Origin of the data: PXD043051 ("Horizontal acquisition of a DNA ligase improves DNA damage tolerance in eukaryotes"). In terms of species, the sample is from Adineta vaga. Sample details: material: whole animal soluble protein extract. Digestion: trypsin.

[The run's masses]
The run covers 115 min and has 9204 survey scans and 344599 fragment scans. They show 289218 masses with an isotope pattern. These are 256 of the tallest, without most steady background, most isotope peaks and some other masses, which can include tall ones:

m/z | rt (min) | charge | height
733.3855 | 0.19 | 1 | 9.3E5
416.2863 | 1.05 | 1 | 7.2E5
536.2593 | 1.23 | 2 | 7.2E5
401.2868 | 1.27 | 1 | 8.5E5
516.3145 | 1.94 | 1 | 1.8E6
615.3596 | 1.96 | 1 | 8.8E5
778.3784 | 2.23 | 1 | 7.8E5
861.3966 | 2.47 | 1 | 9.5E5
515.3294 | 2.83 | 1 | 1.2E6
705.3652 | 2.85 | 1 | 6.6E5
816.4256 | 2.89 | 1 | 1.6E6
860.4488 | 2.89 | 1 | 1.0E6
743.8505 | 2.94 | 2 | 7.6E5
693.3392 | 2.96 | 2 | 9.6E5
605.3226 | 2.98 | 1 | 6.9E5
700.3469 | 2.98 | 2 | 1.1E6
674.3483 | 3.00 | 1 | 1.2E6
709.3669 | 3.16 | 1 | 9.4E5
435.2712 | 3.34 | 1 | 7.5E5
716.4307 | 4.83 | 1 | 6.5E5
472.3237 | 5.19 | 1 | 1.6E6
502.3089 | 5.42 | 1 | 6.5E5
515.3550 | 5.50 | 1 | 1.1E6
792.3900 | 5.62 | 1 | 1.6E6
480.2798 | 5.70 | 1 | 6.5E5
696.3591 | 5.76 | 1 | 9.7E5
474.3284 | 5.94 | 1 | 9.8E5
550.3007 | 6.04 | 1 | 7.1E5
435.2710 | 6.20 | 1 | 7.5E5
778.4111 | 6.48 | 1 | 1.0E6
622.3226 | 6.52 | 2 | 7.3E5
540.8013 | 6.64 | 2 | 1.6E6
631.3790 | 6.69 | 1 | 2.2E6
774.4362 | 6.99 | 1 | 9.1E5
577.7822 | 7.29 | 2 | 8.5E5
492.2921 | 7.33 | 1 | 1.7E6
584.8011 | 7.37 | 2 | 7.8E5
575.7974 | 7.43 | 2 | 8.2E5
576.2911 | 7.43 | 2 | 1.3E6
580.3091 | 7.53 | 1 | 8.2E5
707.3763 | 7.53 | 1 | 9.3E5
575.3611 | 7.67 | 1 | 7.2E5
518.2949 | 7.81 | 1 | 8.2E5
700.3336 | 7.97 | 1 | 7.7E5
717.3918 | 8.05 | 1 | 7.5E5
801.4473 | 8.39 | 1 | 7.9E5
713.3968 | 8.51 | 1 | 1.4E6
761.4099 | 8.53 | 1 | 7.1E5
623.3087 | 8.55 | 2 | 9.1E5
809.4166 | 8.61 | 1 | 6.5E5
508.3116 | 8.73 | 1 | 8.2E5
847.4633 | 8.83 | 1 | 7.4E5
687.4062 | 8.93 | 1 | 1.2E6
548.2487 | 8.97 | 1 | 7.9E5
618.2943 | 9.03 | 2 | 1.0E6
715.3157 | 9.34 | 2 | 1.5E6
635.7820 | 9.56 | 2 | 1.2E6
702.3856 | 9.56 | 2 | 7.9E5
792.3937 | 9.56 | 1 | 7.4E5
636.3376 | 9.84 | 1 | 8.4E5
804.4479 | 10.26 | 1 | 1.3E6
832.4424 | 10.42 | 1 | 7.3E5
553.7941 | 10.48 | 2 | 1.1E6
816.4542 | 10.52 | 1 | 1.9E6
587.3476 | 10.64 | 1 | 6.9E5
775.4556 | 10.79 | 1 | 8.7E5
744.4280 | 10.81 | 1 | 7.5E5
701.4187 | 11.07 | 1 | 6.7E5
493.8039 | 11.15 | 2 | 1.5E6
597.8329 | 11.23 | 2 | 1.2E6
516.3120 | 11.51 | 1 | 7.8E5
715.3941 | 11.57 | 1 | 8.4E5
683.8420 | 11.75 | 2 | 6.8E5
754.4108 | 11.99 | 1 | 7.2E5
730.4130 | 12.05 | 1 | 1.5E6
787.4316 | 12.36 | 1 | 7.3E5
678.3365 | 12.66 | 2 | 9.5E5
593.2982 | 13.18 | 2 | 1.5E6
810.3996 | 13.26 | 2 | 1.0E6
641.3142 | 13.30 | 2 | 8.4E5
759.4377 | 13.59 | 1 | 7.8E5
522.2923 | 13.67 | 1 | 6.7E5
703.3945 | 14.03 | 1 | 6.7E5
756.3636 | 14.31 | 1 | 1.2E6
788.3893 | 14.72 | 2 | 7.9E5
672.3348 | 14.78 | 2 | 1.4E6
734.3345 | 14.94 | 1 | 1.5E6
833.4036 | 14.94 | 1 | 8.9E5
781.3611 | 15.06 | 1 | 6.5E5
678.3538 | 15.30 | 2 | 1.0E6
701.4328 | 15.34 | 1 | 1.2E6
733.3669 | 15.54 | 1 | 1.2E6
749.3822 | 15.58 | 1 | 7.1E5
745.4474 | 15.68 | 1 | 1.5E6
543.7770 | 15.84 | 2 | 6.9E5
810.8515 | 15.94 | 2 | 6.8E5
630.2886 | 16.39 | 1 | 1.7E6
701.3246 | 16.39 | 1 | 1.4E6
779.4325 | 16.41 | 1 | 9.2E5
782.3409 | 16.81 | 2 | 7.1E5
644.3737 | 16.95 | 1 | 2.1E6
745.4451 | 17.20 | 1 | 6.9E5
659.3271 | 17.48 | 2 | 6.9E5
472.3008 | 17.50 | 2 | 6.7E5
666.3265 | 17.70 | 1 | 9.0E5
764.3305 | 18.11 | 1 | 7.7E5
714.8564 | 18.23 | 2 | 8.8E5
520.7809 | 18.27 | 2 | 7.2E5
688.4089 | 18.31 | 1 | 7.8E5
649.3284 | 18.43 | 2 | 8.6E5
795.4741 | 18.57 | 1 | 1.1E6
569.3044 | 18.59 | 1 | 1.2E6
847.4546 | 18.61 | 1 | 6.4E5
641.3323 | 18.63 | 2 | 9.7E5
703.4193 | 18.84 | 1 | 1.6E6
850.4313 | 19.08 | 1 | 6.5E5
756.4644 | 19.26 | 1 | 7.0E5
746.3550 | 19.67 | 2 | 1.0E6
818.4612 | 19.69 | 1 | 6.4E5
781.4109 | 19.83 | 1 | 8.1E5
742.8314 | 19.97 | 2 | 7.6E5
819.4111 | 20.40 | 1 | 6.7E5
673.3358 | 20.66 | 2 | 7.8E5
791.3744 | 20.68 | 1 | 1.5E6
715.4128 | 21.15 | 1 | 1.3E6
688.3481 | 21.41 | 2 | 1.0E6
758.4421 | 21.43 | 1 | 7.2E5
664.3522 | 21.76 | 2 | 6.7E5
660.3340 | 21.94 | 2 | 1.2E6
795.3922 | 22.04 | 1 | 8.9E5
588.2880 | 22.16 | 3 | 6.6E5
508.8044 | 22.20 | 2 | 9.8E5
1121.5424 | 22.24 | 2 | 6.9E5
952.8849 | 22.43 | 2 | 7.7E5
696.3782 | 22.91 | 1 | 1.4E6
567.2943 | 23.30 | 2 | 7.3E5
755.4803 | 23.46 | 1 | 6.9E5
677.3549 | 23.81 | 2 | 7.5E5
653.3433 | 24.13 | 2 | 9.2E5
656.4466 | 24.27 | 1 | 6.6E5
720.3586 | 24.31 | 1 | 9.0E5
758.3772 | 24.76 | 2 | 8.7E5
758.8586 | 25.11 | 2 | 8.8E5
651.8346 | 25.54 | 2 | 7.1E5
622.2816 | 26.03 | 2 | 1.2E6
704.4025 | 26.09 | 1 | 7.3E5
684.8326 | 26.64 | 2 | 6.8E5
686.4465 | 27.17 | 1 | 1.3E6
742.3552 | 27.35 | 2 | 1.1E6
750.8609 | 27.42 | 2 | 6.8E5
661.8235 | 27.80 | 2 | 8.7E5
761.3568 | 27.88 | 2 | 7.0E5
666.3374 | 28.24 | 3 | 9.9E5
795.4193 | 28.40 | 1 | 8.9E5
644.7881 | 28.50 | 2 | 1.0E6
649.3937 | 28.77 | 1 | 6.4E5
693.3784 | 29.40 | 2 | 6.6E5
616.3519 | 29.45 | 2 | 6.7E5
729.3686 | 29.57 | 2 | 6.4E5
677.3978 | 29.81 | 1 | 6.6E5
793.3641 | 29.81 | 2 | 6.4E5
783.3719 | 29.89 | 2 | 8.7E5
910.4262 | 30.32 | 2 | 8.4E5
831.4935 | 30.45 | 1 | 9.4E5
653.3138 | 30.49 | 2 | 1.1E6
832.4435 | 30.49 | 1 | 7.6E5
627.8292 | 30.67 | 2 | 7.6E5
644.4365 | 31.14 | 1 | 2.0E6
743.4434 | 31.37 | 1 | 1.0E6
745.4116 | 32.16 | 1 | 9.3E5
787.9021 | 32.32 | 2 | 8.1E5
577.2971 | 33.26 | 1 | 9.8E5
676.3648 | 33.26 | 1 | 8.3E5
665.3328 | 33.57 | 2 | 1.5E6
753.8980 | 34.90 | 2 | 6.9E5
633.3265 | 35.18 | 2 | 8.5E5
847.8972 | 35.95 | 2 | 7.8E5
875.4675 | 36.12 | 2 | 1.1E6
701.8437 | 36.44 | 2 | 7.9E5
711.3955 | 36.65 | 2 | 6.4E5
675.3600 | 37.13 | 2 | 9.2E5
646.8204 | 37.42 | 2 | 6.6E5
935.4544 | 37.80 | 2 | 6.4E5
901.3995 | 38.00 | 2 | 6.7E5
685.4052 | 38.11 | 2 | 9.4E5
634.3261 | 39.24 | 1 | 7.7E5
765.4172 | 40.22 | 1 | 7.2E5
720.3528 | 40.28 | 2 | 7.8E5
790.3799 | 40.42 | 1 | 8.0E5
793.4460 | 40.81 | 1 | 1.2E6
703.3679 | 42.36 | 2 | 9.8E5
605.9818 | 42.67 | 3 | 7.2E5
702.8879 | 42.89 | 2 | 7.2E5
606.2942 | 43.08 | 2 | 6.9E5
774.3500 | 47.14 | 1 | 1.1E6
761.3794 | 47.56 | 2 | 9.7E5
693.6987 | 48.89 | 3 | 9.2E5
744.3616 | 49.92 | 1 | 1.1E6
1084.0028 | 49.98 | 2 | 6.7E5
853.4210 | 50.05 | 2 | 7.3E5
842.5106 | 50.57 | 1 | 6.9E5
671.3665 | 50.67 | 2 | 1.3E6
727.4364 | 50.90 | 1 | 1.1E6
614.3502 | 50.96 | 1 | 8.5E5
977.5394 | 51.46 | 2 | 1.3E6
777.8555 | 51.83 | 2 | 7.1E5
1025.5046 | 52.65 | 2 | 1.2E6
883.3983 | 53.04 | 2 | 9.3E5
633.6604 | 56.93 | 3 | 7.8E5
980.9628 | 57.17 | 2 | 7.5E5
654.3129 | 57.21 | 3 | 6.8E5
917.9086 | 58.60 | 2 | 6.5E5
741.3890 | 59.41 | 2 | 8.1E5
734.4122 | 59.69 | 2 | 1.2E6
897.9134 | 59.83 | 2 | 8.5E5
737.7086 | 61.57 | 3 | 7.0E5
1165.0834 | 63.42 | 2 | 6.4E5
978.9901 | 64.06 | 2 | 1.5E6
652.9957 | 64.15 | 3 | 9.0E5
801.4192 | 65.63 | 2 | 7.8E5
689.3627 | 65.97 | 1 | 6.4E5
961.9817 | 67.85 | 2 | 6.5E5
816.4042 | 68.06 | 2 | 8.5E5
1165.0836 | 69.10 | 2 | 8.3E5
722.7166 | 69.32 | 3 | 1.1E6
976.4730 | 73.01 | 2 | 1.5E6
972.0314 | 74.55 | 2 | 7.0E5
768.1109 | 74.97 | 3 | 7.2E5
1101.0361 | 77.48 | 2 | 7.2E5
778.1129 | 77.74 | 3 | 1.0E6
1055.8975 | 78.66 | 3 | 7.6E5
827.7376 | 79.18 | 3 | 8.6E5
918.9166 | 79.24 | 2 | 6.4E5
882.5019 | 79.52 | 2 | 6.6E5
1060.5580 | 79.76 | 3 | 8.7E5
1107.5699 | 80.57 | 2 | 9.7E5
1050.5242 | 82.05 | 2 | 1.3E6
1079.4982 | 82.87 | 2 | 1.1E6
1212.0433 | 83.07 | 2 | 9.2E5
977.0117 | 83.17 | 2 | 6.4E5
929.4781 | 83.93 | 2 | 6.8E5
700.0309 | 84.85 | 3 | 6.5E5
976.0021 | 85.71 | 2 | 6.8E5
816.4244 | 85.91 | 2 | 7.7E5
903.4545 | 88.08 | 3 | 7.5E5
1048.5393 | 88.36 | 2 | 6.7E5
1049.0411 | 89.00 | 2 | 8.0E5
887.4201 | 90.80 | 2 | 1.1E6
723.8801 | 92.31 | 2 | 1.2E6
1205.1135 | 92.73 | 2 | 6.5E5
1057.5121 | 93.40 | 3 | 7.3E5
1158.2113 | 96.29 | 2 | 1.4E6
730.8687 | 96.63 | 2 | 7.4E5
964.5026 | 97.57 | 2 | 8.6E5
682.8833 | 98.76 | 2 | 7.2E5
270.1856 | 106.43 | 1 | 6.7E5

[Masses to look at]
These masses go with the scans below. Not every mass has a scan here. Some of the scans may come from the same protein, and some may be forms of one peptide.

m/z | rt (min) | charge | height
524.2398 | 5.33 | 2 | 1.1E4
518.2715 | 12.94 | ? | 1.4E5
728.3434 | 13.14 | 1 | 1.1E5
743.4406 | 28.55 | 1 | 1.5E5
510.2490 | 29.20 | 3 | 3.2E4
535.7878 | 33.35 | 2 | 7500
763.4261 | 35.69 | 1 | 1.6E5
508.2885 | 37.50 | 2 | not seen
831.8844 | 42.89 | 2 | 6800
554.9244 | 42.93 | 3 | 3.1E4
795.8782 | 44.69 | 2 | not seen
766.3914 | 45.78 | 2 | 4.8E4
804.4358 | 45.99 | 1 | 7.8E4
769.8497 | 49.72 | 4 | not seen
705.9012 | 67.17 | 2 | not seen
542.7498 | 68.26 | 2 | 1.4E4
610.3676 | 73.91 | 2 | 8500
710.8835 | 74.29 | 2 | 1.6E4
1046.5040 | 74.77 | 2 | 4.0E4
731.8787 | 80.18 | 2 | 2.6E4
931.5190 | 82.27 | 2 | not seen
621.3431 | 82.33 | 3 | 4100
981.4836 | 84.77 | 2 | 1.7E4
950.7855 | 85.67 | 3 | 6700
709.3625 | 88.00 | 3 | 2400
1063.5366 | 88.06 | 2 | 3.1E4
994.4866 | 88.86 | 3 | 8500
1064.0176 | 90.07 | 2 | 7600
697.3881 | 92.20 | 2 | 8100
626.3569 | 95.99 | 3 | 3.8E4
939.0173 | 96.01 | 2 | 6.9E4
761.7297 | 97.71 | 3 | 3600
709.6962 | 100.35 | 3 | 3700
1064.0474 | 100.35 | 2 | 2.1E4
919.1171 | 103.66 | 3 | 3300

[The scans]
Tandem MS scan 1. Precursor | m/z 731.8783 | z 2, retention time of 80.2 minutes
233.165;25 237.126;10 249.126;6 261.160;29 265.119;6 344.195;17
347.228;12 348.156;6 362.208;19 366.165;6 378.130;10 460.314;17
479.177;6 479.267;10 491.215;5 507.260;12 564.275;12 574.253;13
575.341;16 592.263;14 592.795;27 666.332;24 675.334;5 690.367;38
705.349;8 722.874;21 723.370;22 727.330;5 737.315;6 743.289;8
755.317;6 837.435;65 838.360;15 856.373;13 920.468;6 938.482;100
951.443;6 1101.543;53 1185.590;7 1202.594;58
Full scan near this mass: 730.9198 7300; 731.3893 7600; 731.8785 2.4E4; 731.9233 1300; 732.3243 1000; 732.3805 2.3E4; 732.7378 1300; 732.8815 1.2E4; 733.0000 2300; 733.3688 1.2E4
Assignments: none
Top candidate: not identified

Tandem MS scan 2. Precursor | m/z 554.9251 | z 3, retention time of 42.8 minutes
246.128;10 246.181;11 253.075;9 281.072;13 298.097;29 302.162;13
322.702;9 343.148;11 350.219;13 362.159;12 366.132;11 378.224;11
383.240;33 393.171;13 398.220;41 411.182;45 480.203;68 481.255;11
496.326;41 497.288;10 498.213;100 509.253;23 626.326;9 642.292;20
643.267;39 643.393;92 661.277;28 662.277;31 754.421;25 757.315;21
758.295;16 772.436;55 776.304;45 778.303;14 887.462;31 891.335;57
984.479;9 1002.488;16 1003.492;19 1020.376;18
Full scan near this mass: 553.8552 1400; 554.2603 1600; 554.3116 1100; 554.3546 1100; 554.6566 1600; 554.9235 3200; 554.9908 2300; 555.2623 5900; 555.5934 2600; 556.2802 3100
Assignments:
246.181: y2 +VK
383.240: y3 +H
496.326: y4 +L
643.393: y5 +F
772.436: y6 +E
887.462: y7 +D
1002.488: y8 +D
298.097: b2 +HC(+57.02)
411.182: b3 +L
498.213: b4 +S
661.277: b5 +Y
776.304: b6 +D
891.335: b7 +D
1020.376: b8 +E
754.421: y6-18
984.479: y8-18
393.171: b3-18
480.203: b4-18
643.267: b5-18
758.295: b6-18
350.219: internal LHV
366.132: internal SYD
398.220: internal FLH
497.288: internal FLHV
1003.492: y8 iso1
Top candidate: HC(+57.02)LSYDDEFLHVK
Posterior probability: 0.99

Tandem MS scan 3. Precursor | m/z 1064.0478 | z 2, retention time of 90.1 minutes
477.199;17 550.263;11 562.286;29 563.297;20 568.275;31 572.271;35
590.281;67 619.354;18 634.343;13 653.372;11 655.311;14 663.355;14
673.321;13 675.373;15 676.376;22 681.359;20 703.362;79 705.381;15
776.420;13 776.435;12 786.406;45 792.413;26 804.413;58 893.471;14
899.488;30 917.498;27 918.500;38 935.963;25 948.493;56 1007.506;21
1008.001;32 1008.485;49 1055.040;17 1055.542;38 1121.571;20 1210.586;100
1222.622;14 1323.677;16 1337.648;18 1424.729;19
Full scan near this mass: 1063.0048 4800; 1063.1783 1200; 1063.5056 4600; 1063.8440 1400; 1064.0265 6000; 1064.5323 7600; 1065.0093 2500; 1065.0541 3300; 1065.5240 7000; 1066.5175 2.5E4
Assignments:
619.354: y5
676.376: y6 +G
948.493: y9 +GTN
1210.586: y11 +FN(+0.98)
1323.677: y12 +L
1424.729: y13 +T
1007.506: y18^2+
590.281: b5
703.362: b6 +L
804.413: b7 +T
917.498: b8 +L
1337.648: b12
572.271: b5-18
786.406: b7-18
899.488: b8-18
562.286: a5
675.373: a6
776.420: a7
1055.040: p-18^2+
1055.542: p-17^2+
477.199: internal PESY
1008.001: y18^2+ iso1
Top candidate: LPESYLTLFN(+0.98)GTNGPFTVR
Posterior probability: 0.98

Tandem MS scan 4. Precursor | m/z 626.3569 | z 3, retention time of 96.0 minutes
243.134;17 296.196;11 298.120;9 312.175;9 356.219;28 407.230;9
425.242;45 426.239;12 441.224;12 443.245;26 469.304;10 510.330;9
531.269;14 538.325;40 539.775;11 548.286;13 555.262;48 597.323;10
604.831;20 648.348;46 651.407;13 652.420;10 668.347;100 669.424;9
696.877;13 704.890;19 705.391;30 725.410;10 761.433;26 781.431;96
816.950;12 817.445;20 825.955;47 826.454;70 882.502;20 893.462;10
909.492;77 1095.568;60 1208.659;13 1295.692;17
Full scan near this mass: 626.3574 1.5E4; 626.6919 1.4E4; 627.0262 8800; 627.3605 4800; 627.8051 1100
Assignments:
312.175: y2 +HR
441.224: y3 +E
555.262: y4 +N
668.347: y5 +I
781.431: y6 +I
909.492: y7 +Q
1095.568: y8 +W
548.286: y8^2+
1208.659: y9 +L
604.831: y9^2+
1295.692: y10 +S
648.348: y10^2+
704.890: y11^2+ +L
761.433: y12^2+ +L
825.955: y13^2+ +E
882.502: y14^2+ +I
356.219: b3 +LIE
469.304: b4 +L
669.424: b6 +LS
539.775: y8-17^2+
816.950: y13-18^2+
817.445: y13-17^2+
651.407: b6-18
243.134: internal IE
705.391: y11^2+ iso1
826.454: y13^2+ iso1
Top candidate: LIELLSLWQIINEHR
Posterior probability: 0.99

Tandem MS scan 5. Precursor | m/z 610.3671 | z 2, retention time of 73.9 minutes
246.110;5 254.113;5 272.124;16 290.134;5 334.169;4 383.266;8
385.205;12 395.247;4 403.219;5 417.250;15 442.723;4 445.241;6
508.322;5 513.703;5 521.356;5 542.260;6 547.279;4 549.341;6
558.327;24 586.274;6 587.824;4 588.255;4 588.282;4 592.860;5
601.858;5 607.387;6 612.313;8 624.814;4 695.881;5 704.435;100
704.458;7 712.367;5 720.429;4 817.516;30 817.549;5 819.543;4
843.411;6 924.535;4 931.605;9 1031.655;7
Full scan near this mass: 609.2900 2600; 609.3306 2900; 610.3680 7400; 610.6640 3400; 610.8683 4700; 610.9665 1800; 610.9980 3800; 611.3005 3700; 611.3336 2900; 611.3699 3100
Assignments:
607.387: y5
704.435: y6 +P
817.516: y7 +I
1031.655: y9 +TI
290.134: b3 +STT
403.219: b4 +I
272.124: b3-18
385.205: b4-18
601.858: p-17^2+
445.241: internal PSIF
558.327: internal PSIFI
Top candidate: STTIIPSIFIK
Posterior probability: 0.99

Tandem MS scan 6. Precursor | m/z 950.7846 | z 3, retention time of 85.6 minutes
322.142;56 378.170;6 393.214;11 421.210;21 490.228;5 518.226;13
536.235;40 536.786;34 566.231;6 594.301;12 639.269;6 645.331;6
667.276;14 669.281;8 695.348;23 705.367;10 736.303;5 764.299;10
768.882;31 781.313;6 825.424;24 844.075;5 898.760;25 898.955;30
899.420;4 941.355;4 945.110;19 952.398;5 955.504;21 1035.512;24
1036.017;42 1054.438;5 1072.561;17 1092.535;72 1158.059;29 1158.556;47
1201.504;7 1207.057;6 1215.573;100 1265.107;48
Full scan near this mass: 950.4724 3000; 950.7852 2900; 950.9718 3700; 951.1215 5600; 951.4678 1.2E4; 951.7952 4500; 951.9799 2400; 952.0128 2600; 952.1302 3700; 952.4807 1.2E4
Assignments:
705.367: y6
1072.561: y9 +PNR
536.786: y9^2+
594.301: y10^2+ +D
695.348: y12^2+ +TT
768.882: y13^2+ +F
825.424: y14^2+ +L
898.955: y15^2+ +F
955.504: y16^2+ +L
1035.512: y17^2+ +C(+57.02)
1092.535: y18^2+ +N
1158.059: y19^2+ +M
1215.573: y20^2+ +D
1265.107: y21^2+ +V
322.142: b3 +TGY
421.210: b4 +V
536.235: b5 +D
667.276: b6 +M
781.313: b7 +N
941.355: b8 +C(+57.02)
1054.438: b9 +L
1201.504: b10 +F
1207.057: y20-17^2+
518.226: b5-18
764.299: b7-17
393.214: a4
945.110: p-17^3+
1036.017: y17^2+ iso1
1158.556: y19^2+ iso1
Top candidate: TGYVDMNC(+57.02)LFLFTTDPNRPQTFGR
Posterior probability: 0.99

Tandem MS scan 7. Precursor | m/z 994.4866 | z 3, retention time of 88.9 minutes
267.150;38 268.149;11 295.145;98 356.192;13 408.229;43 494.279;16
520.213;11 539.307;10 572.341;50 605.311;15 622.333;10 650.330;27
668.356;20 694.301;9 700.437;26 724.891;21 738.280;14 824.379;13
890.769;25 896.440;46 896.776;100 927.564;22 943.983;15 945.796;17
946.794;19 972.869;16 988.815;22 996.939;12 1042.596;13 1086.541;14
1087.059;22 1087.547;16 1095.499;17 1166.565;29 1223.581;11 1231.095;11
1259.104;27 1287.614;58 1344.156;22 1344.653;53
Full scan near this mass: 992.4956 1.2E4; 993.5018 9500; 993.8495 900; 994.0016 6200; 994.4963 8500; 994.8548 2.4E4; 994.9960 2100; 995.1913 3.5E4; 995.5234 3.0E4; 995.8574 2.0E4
Assignments:
572.341: y5
700.437: y6 +K
927.564: y8 +NI
1042.596: y9 +D
943.983: y15^2+
1086.541: y18^2+ +GDI
1166.565: y19^2+ +C(+57.02)
1259.104: y21^2+ +GQ
1287.614: y22^2+ +G
1344.156: y23^2+ +L
896.440: y23^3+
295.145: b2 +FF
408.229: b3 +L
650.330: b6 +GGQ
1095.499: b10
267.150: a2
622.333: a6
988.815: p-17^3+
356.192: internal LGGQ
896.776: y23^3+ iso1
1344.653: y23^2+ iso1
Top candidate: FFLGGQC(+57.02)GDIYEFLYEDNIKPTLNK
Posterior probability: 0.90

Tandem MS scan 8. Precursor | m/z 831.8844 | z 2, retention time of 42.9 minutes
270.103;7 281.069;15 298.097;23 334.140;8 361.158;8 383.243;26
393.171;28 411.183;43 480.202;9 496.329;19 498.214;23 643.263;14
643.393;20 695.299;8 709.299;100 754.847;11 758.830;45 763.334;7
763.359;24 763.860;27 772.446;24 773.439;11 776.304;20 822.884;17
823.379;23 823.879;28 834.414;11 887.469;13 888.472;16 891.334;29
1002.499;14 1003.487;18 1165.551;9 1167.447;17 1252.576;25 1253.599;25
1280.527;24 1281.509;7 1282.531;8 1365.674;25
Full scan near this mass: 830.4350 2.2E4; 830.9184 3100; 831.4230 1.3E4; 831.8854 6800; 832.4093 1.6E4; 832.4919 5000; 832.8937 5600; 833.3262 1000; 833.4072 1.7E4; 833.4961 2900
Same neutral mass as scan 2, in a different charge state and at about the same time. The peaks in common include scan 2's b6, b7, y3, y4, y5, y6, y7 and y8.
Assignments:
383.243: y3 +HVK
496.329: y4 +L
643.393: y5 +F
772.446: y6 +E
887.469: y7 +D
1002.499: y8 +D
1165.551: y9 +Y
1252.576: y10 +S
1365.674: y11 +L
763.359: y12^2+ +C(+57.02)
298.097: b2 +HC(+57.02)
411.183: b3 +L
498.214: b4 +S
776.304: b6 +YD
891.334: b7 +D
1167.447: b9 +EF
1280.527: b10 +L
709.299: b11^2+ +H
758.830: b12^2+ +V
754.847: y12-17^2+
393.171: b3-18
480.202: b4-18
643.263: b5-18
270.103: a2
822.884: p-18^2+
823.379: p-17^2+
361.158: internal C(+57.02)LS
763.860: y12^2+ iso1
823.879: p-17^2+ iso1
Top candidate: HC(+57.02)LSYDDEFLHVK
Posterior probability: 0.99

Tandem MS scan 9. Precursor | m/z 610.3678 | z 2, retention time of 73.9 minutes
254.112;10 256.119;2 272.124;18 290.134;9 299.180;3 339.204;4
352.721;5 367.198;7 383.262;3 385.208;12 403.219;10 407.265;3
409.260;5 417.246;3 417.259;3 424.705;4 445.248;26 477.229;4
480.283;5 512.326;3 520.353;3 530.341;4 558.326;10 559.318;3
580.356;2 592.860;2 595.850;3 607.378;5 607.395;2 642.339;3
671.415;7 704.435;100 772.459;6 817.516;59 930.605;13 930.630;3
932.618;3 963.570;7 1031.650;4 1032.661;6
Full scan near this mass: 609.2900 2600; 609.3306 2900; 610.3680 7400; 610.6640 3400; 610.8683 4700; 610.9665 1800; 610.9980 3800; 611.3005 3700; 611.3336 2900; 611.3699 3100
The same precursor as scan 5 and at about the same time. Recurring here: scan 5's b3, b4, y5, y6, y7 and y9.
Assignments:
407.265: y3 +FIK
520.353: y4 +I
607.378: y5 +S
704.435: y6 +P
352.721: y6^2+
817.516: y7 +I
409.260: y7^2+
930.605: y8 +I
1031.650: y9 +T
290.134: b3 +STT
403.219: b4 +I
272.124: b3-18
385.208: b4-18
445.248: internal PSIF
558.326: internal PSIFI
Top candidate: STTIIPSIFIK
Posterior probability: 0.99

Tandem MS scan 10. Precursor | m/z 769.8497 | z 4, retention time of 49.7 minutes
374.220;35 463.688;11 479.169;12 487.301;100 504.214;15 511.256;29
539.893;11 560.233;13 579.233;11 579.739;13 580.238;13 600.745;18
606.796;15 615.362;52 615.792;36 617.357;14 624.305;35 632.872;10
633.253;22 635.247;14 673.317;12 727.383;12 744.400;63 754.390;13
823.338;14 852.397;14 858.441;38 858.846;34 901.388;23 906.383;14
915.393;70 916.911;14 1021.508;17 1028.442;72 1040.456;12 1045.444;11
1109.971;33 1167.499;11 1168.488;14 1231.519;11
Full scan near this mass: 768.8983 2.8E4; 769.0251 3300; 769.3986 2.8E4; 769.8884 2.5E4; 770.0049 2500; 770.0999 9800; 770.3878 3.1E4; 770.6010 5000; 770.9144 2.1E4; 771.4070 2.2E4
Assignments:
374.220: y3 +AQR
487.301: y4 +L
615.362: y5 +Q
744.400: y6 +E
858.441: y7 +N
1021.508: y8 +Y
511.256: y8^2+
624.305: y10^2+ +PE
579.233: b9^2+
858.846: b14^2+
915.393: b15^2+ +L
1028.442: b17^2+ +PE
1109.971: b18^2+ +Y
1231.519: b20^2+ +NE
727.383: y6-17
615.792: y10-17^2+
906.383: b15-18^2+
633.253: internal PEYNE
579.739: b9^2+ iso1
580.238: b9^2+ iso2
Top candidate: LAPHMC(+57.02)C(+57.02)TWSNKDDLPEYNEQLAQR
Posterior probability: 0.90

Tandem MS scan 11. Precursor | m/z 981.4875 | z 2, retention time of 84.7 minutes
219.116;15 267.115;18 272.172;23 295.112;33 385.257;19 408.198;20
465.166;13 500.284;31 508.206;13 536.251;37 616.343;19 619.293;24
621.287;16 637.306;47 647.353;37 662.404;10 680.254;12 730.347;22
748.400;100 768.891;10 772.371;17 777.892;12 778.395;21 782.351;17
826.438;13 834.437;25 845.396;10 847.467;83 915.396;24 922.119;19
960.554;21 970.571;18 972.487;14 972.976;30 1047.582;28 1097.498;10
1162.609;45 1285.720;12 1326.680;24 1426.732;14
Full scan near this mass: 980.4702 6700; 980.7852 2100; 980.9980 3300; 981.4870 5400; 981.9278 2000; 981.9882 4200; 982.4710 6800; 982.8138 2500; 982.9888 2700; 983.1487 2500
Assignments:
272.172: y2 +PR
385.257: y3 +I
500.284: y4 +D
647.353: y5 +F
748.400: y6 +T
847.467: y7 +V
960.554: y8 +I
1047.582: y9 +S
1162.609: y10 +D
1426.732: y12 +TY
777.892: y13^2+ +Q
834.437: y14^2+ +I
295.112: b2 +YM
408.198: b3 +I
536.251: b4 +Q
637.306: b5 +T
915.396: b7 +YD
768.891: y13-18^2+
619.293: b5-18
782.351: b6-18
1097.498: b9-18
267.115: a2
972.487: p-18^2+
972.976: p-17^2+
508.206: internal QTYD
778.395: y13^2+ iso1
Top candidate: YMIQTYDSIVTFDIPR
Posterior probability: 0.99

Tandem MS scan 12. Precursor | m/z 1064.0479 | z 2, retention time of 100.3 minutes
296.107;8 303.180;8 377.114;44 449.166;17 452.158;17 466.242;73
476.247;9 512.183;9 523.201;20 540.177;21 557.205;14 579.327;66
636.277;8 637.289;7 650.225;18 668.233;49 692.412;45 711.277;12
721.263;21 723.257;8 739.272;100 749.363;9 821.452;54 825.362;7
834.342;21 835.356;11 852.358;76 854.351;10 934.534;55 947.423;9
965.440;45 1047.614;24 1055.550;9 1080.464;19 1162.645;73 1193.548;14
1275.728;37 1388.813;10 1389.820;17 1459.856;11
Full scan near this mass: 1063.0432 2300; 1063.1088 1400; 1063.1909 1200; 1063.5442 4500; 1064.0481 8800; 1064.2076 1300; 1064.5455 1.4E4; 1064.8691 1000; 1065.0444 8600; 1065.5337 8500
Assignments:
303.180: y2 +QR
466.242: y3 +Y
579.327: y4 +L
692.412: y5 +L
821.452: y6 +E
934.534: y7 +L
1047.614: y8 +I
1162.645: y9 +D
1275.728: y10 +I
1388.813: y11 +L
1459.856: y12 +A
377.114: b3 +SEC(+57.02)
540.177: b4 +Y
668.233: b5 +Q
739.272: b6 +A
852.358: b7 +L
965.440: b8 +I
1080.464: b9 +D
1193.548: b10 +I
650.225: b5-18
721.263: b6-18
834.342: b7-18
947.423: b8-18
512.183: a4
711.277: a6
452.158: internal C(+57.02)YQ
476.247: internal YQAL
Top candidate: SEC(+57.02)YQALIDILELLYQR
Posterior probability: 0.99

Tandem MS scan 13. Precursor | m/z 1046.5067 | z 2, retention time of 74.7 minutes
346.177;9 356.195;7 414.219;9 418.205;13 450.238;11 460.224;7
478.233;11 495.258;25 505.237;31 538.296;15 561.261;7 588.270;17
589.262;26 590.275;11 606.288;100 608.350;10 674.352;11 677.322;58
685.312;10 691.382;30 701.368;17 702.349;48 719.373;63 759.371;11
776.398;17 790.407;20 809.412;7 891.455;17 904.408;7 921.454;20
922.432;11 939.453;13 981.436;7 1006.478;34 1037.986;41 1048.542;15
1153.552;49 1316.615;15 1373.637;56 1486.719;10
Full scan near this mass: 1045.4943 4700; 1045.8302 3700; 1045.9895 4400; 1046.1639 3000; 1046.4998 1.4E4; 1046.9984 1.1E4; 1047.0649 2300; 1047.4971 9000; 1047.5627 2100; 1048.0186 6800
Assignments:
418.205: y3 +NER
505.237: y4 +S
677.322: y6 +AT
790.407: y7 +L
891.455: y8 +T
1006.478: y9 +D
1153.552: y10 +F
1316.615: y11 +Y
1373.637: y12 +G
921.454: y16^2+
478.233: b4
606.288: b5 +Q
719.373: b6 +I
776.398: b7 +G
939.453: b8 +Y
1486.719: b13
346.177: b3-18
460.224: b4-18
588.270: b5-18
589.262: b5-17
701.368: b6-18
702.349: b6-17
759.371: b7-17
922.432: b8-17
450.238: a4
691.382: a6
1037.986: p-17^2+
356.195: internal LNQ
Top candidate: YSLNQIGYFDTLATSNER
Posterior probability: 0.99

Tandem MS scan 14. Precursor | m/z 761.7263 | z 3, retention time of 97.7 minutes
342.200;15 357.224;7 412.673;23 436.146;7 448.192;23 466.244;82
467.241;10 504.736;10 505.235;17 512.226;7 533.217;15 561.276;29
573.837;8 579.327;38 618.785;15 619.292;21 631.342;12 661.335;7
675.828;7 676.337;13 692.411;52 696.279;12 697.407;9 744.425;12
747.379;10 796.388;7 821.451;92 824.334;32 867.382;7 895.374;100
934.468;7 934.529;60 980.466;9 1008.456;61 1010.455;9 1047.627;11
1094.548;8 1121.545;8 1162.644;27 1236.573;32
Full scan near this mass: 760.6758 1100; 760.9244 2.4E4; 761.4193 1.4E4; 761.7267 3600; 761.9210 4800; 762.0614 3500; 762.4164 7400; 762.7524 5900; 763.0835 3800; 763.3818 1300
Against scan 12, the neutral mass is about 156.08 Da heavier. Recurring here: scan 12's y3, y4, y5, y6, y7, y8 and y9. Moved by the same mass: that scan's b7 to 1008.456 (b8 here).
Assignments:
466.244: y3 +YQR
579.327: y4 +L
692.411: y5 +L
821.451: y6 +E
934.529: y7 +L
1047.627: y8 +I
1162.644: y9 +D
533.217: b4
696.279: b5 +Y
824.334: b6 +Q
412.673: b6^2+
895.374: b7 +A
448.192: b7^2+
1008.456: b8 +L
504.736: b8^2+
1121.545: b9 +I
561.276: b9^2+
1236.573: b10 +D
618.785: b10^2+
796.388: b13^2+ +ILE
867.382: a7
980.466: a8
619.292: b10^2+ iso1
Top candidate: RSEC(+57.02)YQALIDILELLYQR
Posterior probability: 0.90

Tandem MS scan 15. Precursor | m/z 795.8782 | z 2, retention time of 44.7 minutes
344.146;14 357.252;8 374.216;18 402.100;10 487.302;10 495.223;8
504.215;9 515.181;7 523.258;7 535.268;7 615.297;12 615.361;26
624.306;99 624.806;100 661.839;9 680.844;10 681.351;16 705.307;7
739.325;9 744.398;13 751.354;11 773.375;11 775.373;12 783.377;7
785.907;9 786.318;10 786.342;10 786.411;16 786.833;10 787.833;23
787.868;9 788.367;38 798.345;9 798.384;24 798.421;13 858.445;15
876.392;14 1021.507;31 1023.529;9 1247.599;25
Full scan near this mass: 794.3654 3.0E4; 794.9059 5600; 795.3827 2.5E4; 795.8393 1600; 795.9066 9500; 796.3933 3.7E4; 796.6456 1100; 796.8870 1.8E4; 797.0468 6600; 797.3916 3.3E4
Compared with scan 10, the neutral mass is about 1485.63 Da lighter. Shared peaks include that scan's y3, y4, y5, y6, y7, y8 and y10^2+.
Assignments:
374.216: y3 +AQR
487.302: y4 +L
615.361: y5 +Q
744.398: y6 +E
858.445: y7 +N
1021.507: y8 +Y
1247.599: y10 +PE
624.306: y10^2+
680.844: y11^2+ +L
344.146: b3 +DDL
615.297: y10-18^2+
624.806: y10^2+ iso1
681.351: y11^2+ iso1
Top candidate: DDLPEYNEQLAQR
Posterior probability: 0.99

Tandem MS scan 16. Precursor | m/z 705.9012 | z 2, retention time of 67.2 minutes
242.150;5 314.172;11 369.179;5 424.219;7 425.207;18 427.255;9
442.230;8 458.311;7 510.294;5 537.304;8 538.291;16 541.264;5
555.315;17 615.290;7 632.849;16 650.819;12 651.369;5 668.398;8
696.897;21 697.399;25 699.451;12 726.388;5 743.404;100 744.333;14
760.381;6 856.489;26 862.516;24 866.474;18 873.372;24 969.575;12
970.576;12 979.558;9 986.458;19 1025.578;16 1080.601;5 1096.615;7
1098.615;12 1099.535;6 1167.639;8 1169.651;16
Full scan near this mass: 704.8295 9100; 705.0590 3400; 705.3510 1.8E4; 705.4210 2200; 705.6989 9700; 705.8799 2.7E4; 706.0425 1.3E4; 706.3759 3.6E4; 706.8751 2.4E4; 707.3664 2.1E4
Assignments:
743.404: y6
856.489: y7 +I
969.575: y8 +L
1098.615: y9 +E
1169.651: y10 +A
242.150: b2 +QL
442.230: b4 +AE
555.315: b5 +L
668.398: b6 +I
1080.601: y9-18
424.219: b4-18
425.207: b4-17
537.304: b5-18
538.291: b5-17
651.369: b6-17
696.897: p-18^2+
697.399: p-18^2+ iso1
970.576: y8 iso1
Top candidate: QLAELIPTLEQR
Posterior probability: 0.90
Likely interfering peptide: ALELLEEYYNR [z=2] - b3 314.172, b4 427.255, y4 615.290, y5 744.333, y6 873.372, y7 986.458, y8 1099.535

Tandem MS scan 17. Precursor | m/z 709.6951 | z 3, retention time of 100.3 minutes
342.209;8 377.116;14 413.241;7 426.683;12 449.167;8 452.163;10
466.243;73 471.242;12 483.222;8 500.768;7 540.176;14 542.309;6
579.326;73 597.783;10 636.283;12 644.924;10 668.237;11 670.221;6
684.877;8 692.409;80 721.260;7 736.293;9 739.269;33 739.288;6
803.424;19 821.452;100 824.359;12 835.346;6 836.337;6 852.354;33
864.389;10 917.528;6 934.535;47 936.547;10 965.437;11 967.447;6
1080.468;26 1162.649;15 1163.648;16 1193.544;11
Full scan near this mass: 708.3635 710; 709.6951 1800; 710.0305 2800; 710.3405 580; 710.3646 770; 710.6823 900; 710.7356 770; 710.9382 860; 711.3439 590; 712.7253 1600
The same neutral mass as scan 12, in a different charge state and at about the same time. Recurring here: scan 12's b9, b10, y3, y4, y5, y6, y7 and y9.
Assignments:
466.243: y3 +YQR
579.326: y4 +L
692.409: y5 +L
821.452: y6 +E
934.535: y7 +L
1162.649: y9 +DI
377.116: b3 +SEC(+57.02)
540.176: b4 +Y
668.237: b5 +Q
739.269: b6 +A
852.354: b7 +L
965.437: b8 +I
1080.468: b9 +D
1193.544: b10 +I
721.260: b6-18
824.359: a7
413.241: internal ALID
452.163: internal C(+57.02)YQ
471.242: internal DILE
1163.648: y9 iso1
Top candidate: SEC(+57.02)YQALIDILELLYQR
Posterior probability: 0.99

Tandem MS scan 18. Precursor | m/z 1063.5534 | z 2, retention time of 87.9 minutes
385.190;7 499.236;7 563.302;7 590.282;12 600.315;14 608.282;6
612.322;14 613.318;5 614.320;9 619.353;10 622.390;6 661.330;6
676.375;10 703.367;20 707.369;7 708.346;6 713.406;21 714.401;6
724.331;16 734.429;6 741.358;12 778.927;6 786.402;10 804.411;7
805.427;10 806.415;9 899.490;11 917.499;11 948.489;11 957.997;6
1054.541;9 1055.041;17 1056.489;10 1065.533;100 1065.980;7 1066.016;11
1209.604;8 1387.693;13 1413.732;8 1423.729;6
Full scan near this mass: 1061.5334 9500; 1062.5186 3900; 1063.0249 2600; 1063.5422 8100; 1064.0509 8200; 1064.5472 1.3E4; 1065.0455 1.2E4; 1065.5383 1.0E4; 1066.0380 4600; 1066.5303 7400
Compared with scan 3, the neutral mass is about 0.99 Da lighter. The peaks in common include that scan's b5, b6, b7, b8, y5, y6 and y9. Moved by the same mass: that scan's y11 to 1209.604, y13 to 1423.729.
Assignments:
619.353: y5
676.375: y6 +G
948.489: y9 +GTN
1209.604: y11 +FN
1423.729: y13 +TL
590.282: b5
703.367: b6 +L
804.411: b7 +T
917.499: b8 +L
786.402: b7-18
899.490: b8-18
1054.541: p-18^2+
1055.041: p-17^2+
Top candidate: LPESYLTLFNGTNGPFTVR
Posterior probability: 0.90

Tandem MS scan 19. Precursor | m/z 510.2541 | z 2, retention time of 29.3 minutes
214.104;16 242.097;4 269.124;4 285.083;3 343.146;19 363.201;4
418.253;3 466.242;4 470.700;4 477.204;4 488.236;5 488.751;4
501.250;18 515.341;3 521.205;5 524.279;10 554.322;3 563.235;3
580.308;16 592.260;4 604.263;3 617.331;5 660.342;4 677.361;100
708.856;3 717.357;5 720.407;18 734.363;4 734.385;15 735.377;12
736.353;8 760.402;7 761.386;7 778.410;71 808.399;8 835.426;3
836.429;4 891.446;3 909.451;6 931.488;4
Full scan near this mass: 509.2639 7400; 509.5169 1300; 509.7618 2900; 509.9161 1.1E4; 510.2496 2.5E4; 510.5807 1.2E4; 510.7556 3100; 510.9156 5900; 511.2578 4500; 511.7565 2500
Assignments: none
Top candidate: unidentified

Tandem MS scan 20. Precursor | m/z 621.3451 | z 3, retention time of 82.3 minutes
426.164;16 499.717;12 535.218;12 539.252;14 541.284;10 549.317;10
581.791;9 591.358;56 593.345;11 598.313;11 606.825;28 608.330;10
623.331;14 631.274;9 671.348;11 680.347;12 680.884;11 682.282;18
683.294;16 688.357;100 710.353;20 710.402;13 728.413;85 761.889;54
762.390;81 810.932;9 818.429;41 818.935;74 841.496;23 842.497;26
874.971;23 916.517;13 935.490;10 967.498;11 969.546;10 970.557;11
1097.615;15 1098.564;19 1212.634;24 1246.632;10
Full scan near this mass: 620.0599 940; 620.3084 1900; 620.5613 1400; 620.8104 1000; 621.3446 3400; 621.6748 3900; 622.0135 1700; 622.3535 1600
Assignments:
591.358: y5
728.413: y6 +H
841.496: y7 +I
969.546: y8 +Q
1097.615: y9 +Q
549.317: y9^2+
1212.634: y10 +D
606.825: y10^2+
688.357: y11^2+ +Y
761.889: y12^2+ +F
818.429: y13^2+ +L
874.971: y14^2+ +L
710.402: y6-18
598.313: y10-17^2+
671.348: b11-17^2+
426.164: internal FYD
535.218: internal YDQQ
539.252: internal LFYD
762.390: y12^2+ iso1
818.935: y13^2+ iso1
970.557: y8 iso1
Top candidate: LLLFYDQQIHSLLMK
Posterior probability: 0.99

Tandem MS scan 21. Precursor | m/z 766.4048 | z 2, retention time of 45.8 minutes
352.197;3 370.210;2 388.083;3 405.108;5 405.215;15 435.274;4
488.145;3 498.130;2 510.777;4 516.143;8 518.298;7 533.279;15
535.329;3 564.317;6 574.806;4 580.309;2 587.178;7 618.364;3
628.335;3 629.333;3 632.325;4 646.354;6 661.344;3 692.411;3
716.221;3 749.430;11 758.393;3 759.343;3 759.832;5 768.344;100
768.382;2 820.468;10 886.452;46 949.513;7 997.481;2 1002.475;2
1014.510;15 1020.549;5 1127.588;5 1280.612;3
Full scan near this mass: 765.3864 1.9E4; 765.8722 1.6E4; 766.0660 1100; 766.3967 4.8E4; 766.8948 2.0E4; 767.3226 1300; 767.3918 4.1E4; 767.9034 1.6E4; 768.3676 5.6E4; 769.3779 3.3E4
Assignments:
533.279: y4
661.344: y5 +Q
886.452: y7 +PQ
1014.510: y8 +Q
1127.588: y9 +L
628.335: y10^2+ +Q
405.215: b3 +LYQ
518.298: b4 +L
646.354: b5 +Q
997.481: y8-17
629.333: b5-17
618.364: a5
370.210: internal QLQ
Top candidate: LYQLQPQQPFNR
Posterior probability: 0.99

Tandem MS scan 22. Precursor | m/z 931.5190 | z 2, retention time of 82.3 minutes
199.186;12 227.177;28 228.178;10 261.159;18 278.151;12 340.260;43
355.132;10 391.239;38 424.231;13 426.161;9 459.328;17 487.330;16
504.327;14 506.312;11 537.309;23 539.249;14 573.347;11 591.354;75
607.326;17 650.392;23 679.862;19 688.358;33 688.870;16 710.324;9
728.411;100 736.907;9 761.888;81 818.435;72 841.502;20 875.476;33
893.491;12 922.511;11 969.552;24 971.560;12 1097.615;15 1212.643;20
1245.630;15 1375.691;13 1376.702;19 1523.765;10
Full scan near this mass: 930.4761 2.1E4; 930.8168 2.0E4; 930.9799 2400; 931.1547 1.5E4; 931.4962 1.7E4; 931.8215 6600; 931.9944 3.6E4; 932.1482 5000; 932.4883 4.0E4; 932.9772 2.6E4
The same neutral mass as scan 20, at another charge and at about the same time. The peaks in common include that scan's y6, y7, y8, y9, y10, y11^2+, y12^2+ and y13^2+.
Assignments:
278.151: y2 +MK
391.239: y3 +L
504.327: y4 +L
591.354: y5 +S
728.411: y6 +H
841.502: y7 +I
969.552: y8 +Q
1097.615: y9 +Q
1212.643: y10 +D
1375.691: y11 +Y
688.358: y11^2+
761.888: y12^2+ +F
818.435: y13^2+ +L
227.177: b2 +LL
340.260: b3 +L
487.330: b4 +F
650.392: b5 +Y
893.491: b7 +DQ
679.862: b11^2+
573.347: y5-18
875.476: b7-18
922.511: p-18^2+
261.159: internal LF
537.309: internal LLFY
539.249: internal LFYD
1376.702: y11 iso1
Top candidate: LLLFYDQQIHSLLMK
Posterior probability: 0.99

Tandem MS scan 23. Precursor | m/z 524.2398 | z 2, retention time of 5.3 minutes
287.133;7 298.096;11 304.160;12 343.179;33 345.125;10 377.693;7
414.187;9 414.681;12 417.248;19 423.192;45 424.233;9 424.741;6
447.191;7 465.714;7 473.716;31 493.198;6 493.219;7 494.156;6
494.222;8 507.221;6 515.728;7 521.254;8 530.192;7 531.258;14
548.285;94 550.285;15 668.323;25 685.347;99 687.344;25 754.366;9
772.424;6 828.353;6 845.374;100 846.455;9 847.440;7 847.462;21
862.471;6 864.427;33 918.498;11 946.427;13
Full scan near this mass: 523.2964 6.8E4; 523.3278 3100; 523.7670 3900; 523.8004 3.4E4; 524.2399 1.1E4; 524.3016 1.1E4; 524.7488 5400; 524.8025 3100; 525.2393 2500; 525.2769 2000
Assignments:
304.160: y2 +ER
417.248: y3 +I
548.285: y4 +M
685.347: y5 +H
343.179: y5^2+
845.374: y6 +C(+57.02)
423.192: y6^2+
946.427: y7 +T
473.716: y7^2+
287.133: y2-17
531.258: y4-17
668.323: y5-17
828.353: y6-17
414.187: y6-18^2+
414.681: y6-17^2+
345.125: b3-18
515.728: p-17^2+
298.096: internal C(+57.02)H
Top candidate: TTC(+57.02)HMIER
Posterior probability: 0.99

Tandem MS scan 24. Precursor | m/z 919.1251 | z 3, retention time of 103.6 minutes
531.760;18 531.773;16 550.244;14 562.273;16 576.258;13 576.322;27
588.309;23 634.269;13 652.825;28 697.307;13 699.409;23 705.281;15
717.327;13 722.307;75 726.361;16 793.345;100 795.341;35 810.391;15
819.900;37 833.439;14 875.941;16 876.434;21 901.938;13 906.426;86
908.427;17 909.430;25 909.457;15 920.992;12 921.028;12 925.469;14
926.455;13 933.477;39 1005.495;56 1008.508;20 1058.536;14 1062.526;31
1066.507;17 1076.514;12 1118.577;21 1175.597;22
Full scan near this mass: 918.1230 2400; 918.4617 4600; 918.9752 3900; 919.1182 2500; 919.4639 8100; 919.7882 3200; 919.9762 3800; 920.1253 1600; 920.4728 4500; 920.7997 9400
Assignments:
562.273: y4
722.307: y5 +C(+57.02)
793.345: y6 +A
906.426: y7 +L
1005.495: y8 +V
1118.577: y9 +I
652.825: y11^2+ +DA
726.361: y12^2+ +F
933.477: b8
1062.526: b9 +E
1175.597: b10 +L
705.281: y5-17
Top candidate: YPTMVDLIELEFDAIVLAC(+57.02)NC(+57.02)VR(+14.02)
Posterior probability: 0.85
Close rivals: another sequence or form (prob. 0.15)

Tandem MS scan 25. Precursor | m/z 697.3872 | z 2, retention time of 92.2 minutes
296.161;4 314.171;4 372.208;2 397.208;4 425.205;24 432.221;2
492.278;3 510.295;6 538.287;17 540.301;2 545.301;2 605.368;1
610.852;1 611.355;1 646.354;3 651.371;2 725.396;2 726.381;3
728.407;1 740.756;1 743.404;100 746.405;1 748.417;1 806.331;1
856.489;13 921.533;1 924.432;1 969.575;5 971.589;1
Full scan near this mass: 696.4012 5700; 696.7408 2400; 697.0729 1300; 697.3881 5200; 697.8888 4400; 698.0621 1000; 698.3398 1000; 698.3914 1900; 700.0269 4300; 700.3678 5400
Against scan 16, the neutral mass is about 17.03 Da lighter. Shared peaks include scan 16's y6, y7 and y8. Moved by the same mass: that scan's b4 to 425.205, b5 to 538.287, b6 to 651.371.
Assignments:
432.221: y3 +EQR
545.301: y4 +L
646.354: y5 +T
743.404: y6 +P
372.208: y6^2+
856.489: y7 +I
969.575: y8 +L
296.161: b3 +(-17.03)-QLA
425.205: b4 +E
538.287: b5 +L
651.371: b6 +I
748.417: b7 +P
725.396: y6-18
726.381: y6-17
397.208: a4
510.295: a5
314.171: internal LAE
Top candidate: (-17.03)-QLAELIPTLEQR
Posterior probability: 0.99

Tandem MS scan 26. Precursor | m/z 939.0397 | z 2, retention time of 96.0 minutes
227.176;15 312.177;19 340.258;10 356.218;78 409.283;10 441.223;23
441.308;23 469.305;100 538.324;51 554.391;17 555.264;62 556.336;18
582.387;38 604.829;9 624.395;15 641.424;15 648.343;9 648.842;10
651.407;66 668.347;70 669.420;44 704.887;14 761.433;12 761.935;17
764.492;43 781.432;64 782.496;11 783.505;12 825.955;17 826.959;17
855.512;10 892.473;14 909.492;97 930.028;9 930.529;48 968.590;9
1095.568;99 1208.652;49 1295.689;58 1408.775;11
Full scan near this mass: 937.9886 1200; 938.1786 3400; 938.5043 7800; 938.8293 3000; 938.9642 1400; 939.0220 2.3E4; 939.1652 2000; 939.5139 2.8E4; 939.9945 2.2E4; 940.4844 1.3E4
The same neutral mass as scan 4, in a different charge state and at about the same time. Shared peaks include that scan's y8, y9, y9^2+, y10, y10^2+, y11^2+, y12^2+ and y13^2+.
Assignments:
312.177: y2 +HR
441.223: y3 +E
555.264: y4 +N
668.347: y5 +I
781.432: y6 +I
909.492: y7 +Q
1095.568: y8 +W
1208.652: y9 +L
604.829: y9^2+
1295.689: y10 +S
648.343: y10^2+
1408.775: y11 +L
704.887: y11^2+
761.433: y12^2+ +L
825.955: y13^2+ +E
227.176: b2 +LI
356.218: b3 +E
469.305: b4 +L
582.387: b5 +L
669.420: b6 +S
782.496: b7 +L
968.590: b8 +W
892.473: y7-17
651.407: b6-18
764.492: b7-18
441.308: a4
554.391: a5
641.424: a6
930.028: p-18^2+
930.529: p-17^2+
648.842: y10^2+ iso1
761.935: y12^2+ iso1
Top candidate: LIELLSLWQIINEHR
Posterior probability: 0.99

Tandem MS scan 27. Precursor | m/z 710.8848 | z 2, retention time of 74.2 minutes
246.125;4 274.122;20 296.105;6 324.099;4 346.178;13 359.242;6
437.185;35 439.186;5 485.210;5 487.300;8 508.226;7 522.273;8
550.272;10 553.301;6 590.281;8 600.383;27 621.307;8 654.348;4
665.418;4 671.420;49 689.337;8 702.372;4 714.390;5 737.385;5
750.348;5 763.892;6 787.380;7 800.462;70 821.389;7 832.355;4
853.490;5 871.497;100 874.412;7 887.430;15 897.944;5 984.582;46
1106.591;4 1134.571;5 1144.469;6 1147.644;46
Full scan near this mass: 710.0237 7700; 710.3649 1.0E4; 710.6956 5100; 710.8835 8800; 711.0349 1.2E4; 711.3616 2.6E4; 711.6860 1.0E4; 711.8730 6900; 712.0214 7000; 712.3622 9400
Assignments:
359.242: y3 +IAR
487.300: y4 +Q
600.383: y5 +L
671.420: y6 +A
800.462: y7 +E
871.497: y8 +A
984.582: y9 +L
1147.644: y10 +Y
654.348: y11^2+ +C(+57.02)
274.122: b2 +LC(+57.02)
437.185: b3 +Y
550.272: b4 +L
621.307: b5 +A
750.348: b6 +E
821.389: b7 +A
853.490: y8-18
246.125: a2
522.273: a4
702.372: p-17^2+
296.105: internal C(+57.02)Y-28
324.099: internal C(+57.02)Y
508.226: internal C(+57.02)YLA
Top candidate: LC(+57.02)YLAEALQIAR
Posterior probability: 0.99

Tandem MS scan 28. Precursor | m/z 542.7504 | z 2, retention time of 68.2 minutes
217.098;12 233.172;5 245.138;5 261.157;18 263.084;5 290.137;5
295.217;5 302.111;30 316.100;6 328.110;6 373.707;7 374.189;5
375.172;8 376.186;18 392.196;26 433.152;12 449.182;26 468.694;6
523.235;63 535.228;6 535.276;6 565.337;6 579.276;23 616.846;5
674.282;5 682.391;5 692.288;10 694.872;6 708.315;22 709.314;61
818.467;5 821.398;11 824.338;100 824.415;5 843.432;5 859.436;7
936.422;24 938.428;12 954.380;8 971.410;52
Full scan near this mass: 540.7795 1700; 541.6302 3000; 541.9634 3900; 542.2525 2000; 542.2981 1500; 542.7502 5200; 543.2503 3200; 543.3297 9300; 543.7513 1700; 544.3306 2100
Assignments:
392.196: y3 +MNK
523.235: y4 +M
709.314: y5 +W
971.410: y7 +FD
261.157: b2 +LF
376.186: b3 +D
824.338: b6 +WMM
375.172: y3-17
692.288: y5-17
954.380: y7-17
302.111: internal DW
433.152: internal DWM
449.182: internal FDW
Top candidate: LFDWMMNK
Posterior probability: 0.99

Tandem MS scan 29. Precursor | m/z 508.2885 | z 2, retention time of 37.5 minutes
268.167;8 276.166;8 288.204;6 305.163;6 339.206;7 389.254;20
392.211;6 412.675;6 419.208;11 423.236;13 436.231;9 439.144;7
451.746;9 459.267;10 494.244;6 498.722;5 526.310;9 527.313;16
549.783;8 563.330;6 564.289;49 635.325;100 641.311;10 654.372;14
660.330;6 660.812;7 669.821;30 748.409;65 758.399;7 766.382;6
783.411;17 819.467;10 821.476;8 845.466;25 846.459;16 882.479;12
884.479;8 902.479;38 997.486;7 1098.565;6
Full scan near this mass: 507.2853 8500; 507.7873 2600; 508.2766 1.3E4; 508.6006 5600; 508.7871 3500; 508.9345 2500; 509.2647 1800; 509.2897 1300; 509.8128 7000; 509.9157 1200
Assignments:
436.231: y3 +NFR
564.289: y4 +Q
635.325: y5 +A
748.409: y6 +L
845.466: y7 +P
423.236: y7^2+
902.479: y8 +G
451.746: y8^2+
268.167: b3 +IGP
305.163: y2-17
419.208: y3-17
339.206: internal GPLA
Top candidate: IGPLAQNFR
Posterior probability: 0.95

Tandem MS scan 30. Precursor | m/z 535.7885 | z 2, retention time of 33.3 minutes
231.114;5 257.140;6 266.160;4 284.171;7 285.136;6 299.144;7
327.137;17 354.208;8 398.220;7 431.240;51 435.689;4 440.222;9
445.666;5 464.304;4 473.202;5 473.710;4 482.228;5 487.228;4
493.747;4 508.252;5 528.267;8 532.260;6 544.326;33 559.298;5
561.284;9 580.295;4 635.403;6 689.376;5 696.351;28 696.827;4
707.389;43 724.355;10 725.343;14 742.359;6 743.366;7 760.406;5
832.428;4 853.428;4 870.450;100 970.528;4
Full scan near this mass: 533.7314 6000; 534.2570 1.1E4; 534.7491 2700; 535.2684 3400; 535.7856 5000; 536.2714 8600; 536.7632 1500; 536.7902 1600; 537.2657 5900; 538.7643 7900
Assignments:
284.171: y2 +HK
431.240: y3 +F
544.326: y4 +I
707.389: y5 +Y
870.450: y6 +Y
266.160: y2-18
853.428: y6-17
257.140: internal FH-28
285.136: internal FH
398.220: internal IFH
561.284: internal YIFH
Top candidate: TVYYIFHK
Posterior probability: 0.95

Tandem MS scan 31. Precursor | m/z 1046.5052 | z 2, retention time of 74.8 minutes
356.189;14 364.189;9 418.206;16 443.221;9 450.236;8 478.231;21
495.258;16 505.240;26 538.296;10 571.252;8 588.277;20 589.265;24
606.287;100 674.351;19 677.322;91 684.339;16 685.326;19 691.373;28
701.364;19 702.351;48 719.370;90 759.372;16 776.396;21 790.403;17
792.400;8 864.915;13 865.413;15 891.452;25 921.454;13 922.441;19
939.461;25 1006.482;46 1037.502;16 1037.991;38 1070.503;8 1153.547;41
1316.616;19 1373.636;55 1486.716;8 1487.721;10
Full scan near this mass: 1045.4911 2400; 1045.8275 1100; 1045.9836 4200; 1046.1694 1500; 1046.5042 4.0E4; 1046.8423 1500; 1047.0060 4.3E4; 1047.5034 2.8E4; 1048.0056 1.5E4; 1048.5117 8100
Same precursor as scan 13 and at about the same time. Shared peaks include scan 13's y6, y7, y8, y9, y10, y11, y12 and y16^2+.
Assignments:
418.206: y3 +NER
505.240: y4 +S
677.322: y6 +AT
790.403: y7 +L
891.452: y8 +T
1006.482: y9 +D
1153.547: y10 +F
1316.616: y11 +Y
1373.636: y12 +G
864.915: y15^2+ +NQI
921.454: y16^2+ +L
364.189: b3 +YSL
478.231: b4 +N
606.287: b5 +Q
719.370: b6 +I
776.396: b7 +G
939.461: b8 +Y
1486.716: b13
588.277: b5-18
589.265: b5-17
701.364: b6-18
702.351: b6-17
759.372: b7-17
922.441: b8-17
450.236: a4
1037.502: p-18^2+
1037.991: p-17^2+
865.413: y15^2+ iso1
1487.721: b13 iso1
Top candidate: YSLNQIGYFDTLATSNER
Posterior probability: 0.99

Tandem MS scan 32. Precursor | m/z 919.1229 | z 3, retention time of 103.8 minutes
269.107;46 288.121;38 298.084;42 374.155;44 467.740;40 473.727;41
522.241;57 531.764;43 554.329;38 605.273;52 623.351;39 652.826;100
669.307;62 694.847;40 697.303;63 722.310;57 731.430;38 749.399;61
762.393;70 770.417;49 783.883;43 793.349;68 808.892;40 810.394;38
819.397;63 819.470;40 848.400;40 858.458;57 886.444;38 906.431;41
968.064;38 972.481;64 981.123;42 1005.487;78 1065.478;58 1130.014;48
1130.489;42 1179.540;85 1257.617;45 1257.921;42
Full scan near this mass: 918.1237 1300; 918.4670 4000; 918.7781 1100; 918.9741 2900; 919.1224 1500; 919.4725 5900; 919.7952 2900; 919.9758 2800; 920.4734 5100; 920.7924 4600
Assignments:
722.310: y5
793.349: y6 +A
906.431: y7 +L
1005.487: y8 +V
652.826: y11^2+ +DAI
Top candidate: YPTMVDLIELEFDAIVLAC(+71.04)NC(+57.02)VR
Posterior probability: 0.35
Close rivals: another sequence or form (prob. 0.65)

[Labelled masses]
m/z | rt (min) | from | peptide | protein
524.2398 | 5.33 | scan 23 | TTC(+57.02)HMIER | Nucleoporin Nup133/Nup155-like C-terminal domain-containing protein (A0A813N1D0)
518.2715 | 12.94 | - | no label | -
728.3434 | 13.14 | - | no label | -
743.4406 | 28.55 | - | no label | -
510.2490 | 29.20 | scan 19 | no label | -
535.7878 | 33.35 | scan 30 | TVYYIFHK | Nucleoporin Nup133/Nup155-like C-terminal domain-containing protein (A0A813N1D0)
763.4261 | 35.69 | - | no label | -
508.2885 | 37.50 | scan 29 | IGPLAQNFR | Nucleoporin Nup133/Nup155-like C-terminal domain-containing protein (A0A813N1D0)
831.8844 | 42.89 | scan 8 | HC(+57.02)LSYDDEFLHVK | Nucleoporin Nup133/Nup155-like C-terminal domain-containing protein (A0A813N1D0)
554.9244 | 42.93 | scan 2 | HC(+57.02)LSYDDEFLHVK | Nucleoporin Nup133/Nup155-like C-terminal domain-containing protein (A0A813N1D0)
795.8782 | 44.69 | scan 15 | DDLPEYNEQLAQR | Nucleoporin Nup133/Nup155-like C-terminal domain-containing protein (A0A813N1D0)
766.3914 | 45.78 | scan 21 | LYQLQPQQPFNR | a variant or close relative of Nucleoporin Nup133/Nup155-like C-terminal domain-containing protein (A0A813N1D0)
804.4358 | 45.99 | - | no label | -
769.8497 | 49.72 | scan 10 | LAPHMC(+57.02)C(+57.02)TWSNKDDLPEYNEQLAQR | a variant or close relative of Nucleoporin Nup133/Nup155-like C-terminal domain-containing protein (A0A813N1D0)
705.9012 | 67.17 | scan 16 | QLAELIPTLEQR | Nucleoporin Nup133/Nup155-like C-terminal domain-containing protein (A0A813N1D0)
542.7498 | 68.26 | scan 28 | LFDWMMNK | a variant or close relative of Nucleoporin Nup133/Nup155-like C-terminal domain-containing protein (A0A813N1D0)
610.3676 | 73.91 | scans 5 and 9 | STTIIPSIFIK | a variant or close relative of Nucleoporin Nup133/Nup155-like C-terminal domain-containing protein (A0A813N1D0)
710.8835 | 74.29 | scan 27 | LC(+57.02)YLAEALQIAR | Nucleoporin Nup133/Nup155-like C-terminal domain-containing protein (A0A813N1D0)
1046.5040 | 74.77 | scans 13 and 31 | YSLNQIGYFDTLATSNER | Nucleoporin Nup133/Nup155-like C-terminal domain-containing protein (A0A813N1D0)
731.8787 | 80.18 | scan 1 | no label | -
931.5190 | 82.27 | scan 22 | LLLFYDQQIHSLLMK | Nucleoporin Nup133/Nup155-like C-terminal domain-containing protein (A0A813N1D0)
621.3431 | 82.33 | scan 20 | LLLFYDQQIHSLLMK | Nucleoporin Nup133/Nup155-like C-terminal domain-containing protein (A0A813N1D0)
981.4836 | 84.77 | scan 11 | YMIQTYDSIVTFDIPR | Nucleoporin Nup133/Nup155-like C-terminal domain-containing protein (A0A813N1D0)
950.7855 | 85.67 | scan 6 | TGYVDMNC(+57.02)LFLFTTDPNRPQTFGR | Nucleoporin Nup133/Nup155-like C-terminal domain-containing protein (A0A813N1D0)
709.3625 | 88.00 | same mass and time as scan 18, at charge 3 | LPESYLTLFNGTNGPFTVR | a variant or close relative of Nucleoporin Nup133/Nup155-like C-terminal domain-containing protein (A0A813N1D0)
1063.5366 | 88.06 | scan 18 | LPESYLTLFNGTNGPFTVR | a variant or close relative of Nucleoporin Nup133/Nup155-like C-terminal domain-containing protein (A0A813N1D0)
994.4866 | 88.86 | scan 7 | FFLGGQC(+57.02)GDIYEFLYEDNIKPTLNK | a variant or close relative of Nucleoporin Nup133/Nup155-like C-terminal domain-containing protein (A0A813N1D0)
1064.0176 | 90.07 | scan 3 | LPESYLTLFN(+0.98)GTNGPFTVR | a variant or close relative of Nucleoporin Nup133/Nup155-like C-terminal domain-containing protein (A0A813N1D0)
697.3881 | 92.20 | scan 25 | (-17.03)-QLAELIPTLEQR | Nucleoporin Nup133/Nup155-like C-terminal domain-containing protein (A0A813N1D0)
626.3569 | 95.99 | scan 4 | LIELLSLWQIINEHR | Nucleoporin Nup133/Nup155-like C-terminal domain-containing protein (A0A813N1D0)
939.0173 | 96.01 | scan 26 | LIELLSLWQIINEHR | Nucleoporin Nup133/Nup155-like C-terminal domain-containing protein (A0A813N1D0)
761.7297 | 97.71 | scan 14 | RSEC(+57.02)YQALIDILELLYQR | Nucleoporin Nup133/Nup155-like C-terminal domain-containing protein (A0A813N1D0)
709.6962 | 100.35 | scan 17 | SEC(+57.02)YQALIDILELLYQR | Nucleoporin Nup133/Nup155-like C-terminal domain-containing protein (A0A813N1D0)
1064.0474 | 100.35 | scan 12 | SEC(+57.02)YQALIDILELLYQR | Nucleoporin Nup133/Nup155-like C-terminal domain-containing protein (A0A813N1D0)
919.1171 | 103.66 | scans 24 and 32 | YPTMVDLIELEFDAIVLAC(+57.02)NC(+57.02)VR(+14.02) | Nucleoporin Nup133/Nup155-like C-terminal domain-containing protein (A0A813N1D0)

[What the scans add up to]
- Scans 2, 3, 4, 5, 6, 7, 8, 9, 10, 11, 12, 13, 14, 15, 16, 17, 18, 20, 21, 22, 23, 24, 25, 26, 27, 28, 29, 30 and 31: 21 peptides of Nucleoporin Nup133/Nup155-like C-terminal domain-containing protein (EDS130_LOCUS1150, A0A813N1D0, Adineta ricciae) or of its close relatives. Scan 32 may belong here too.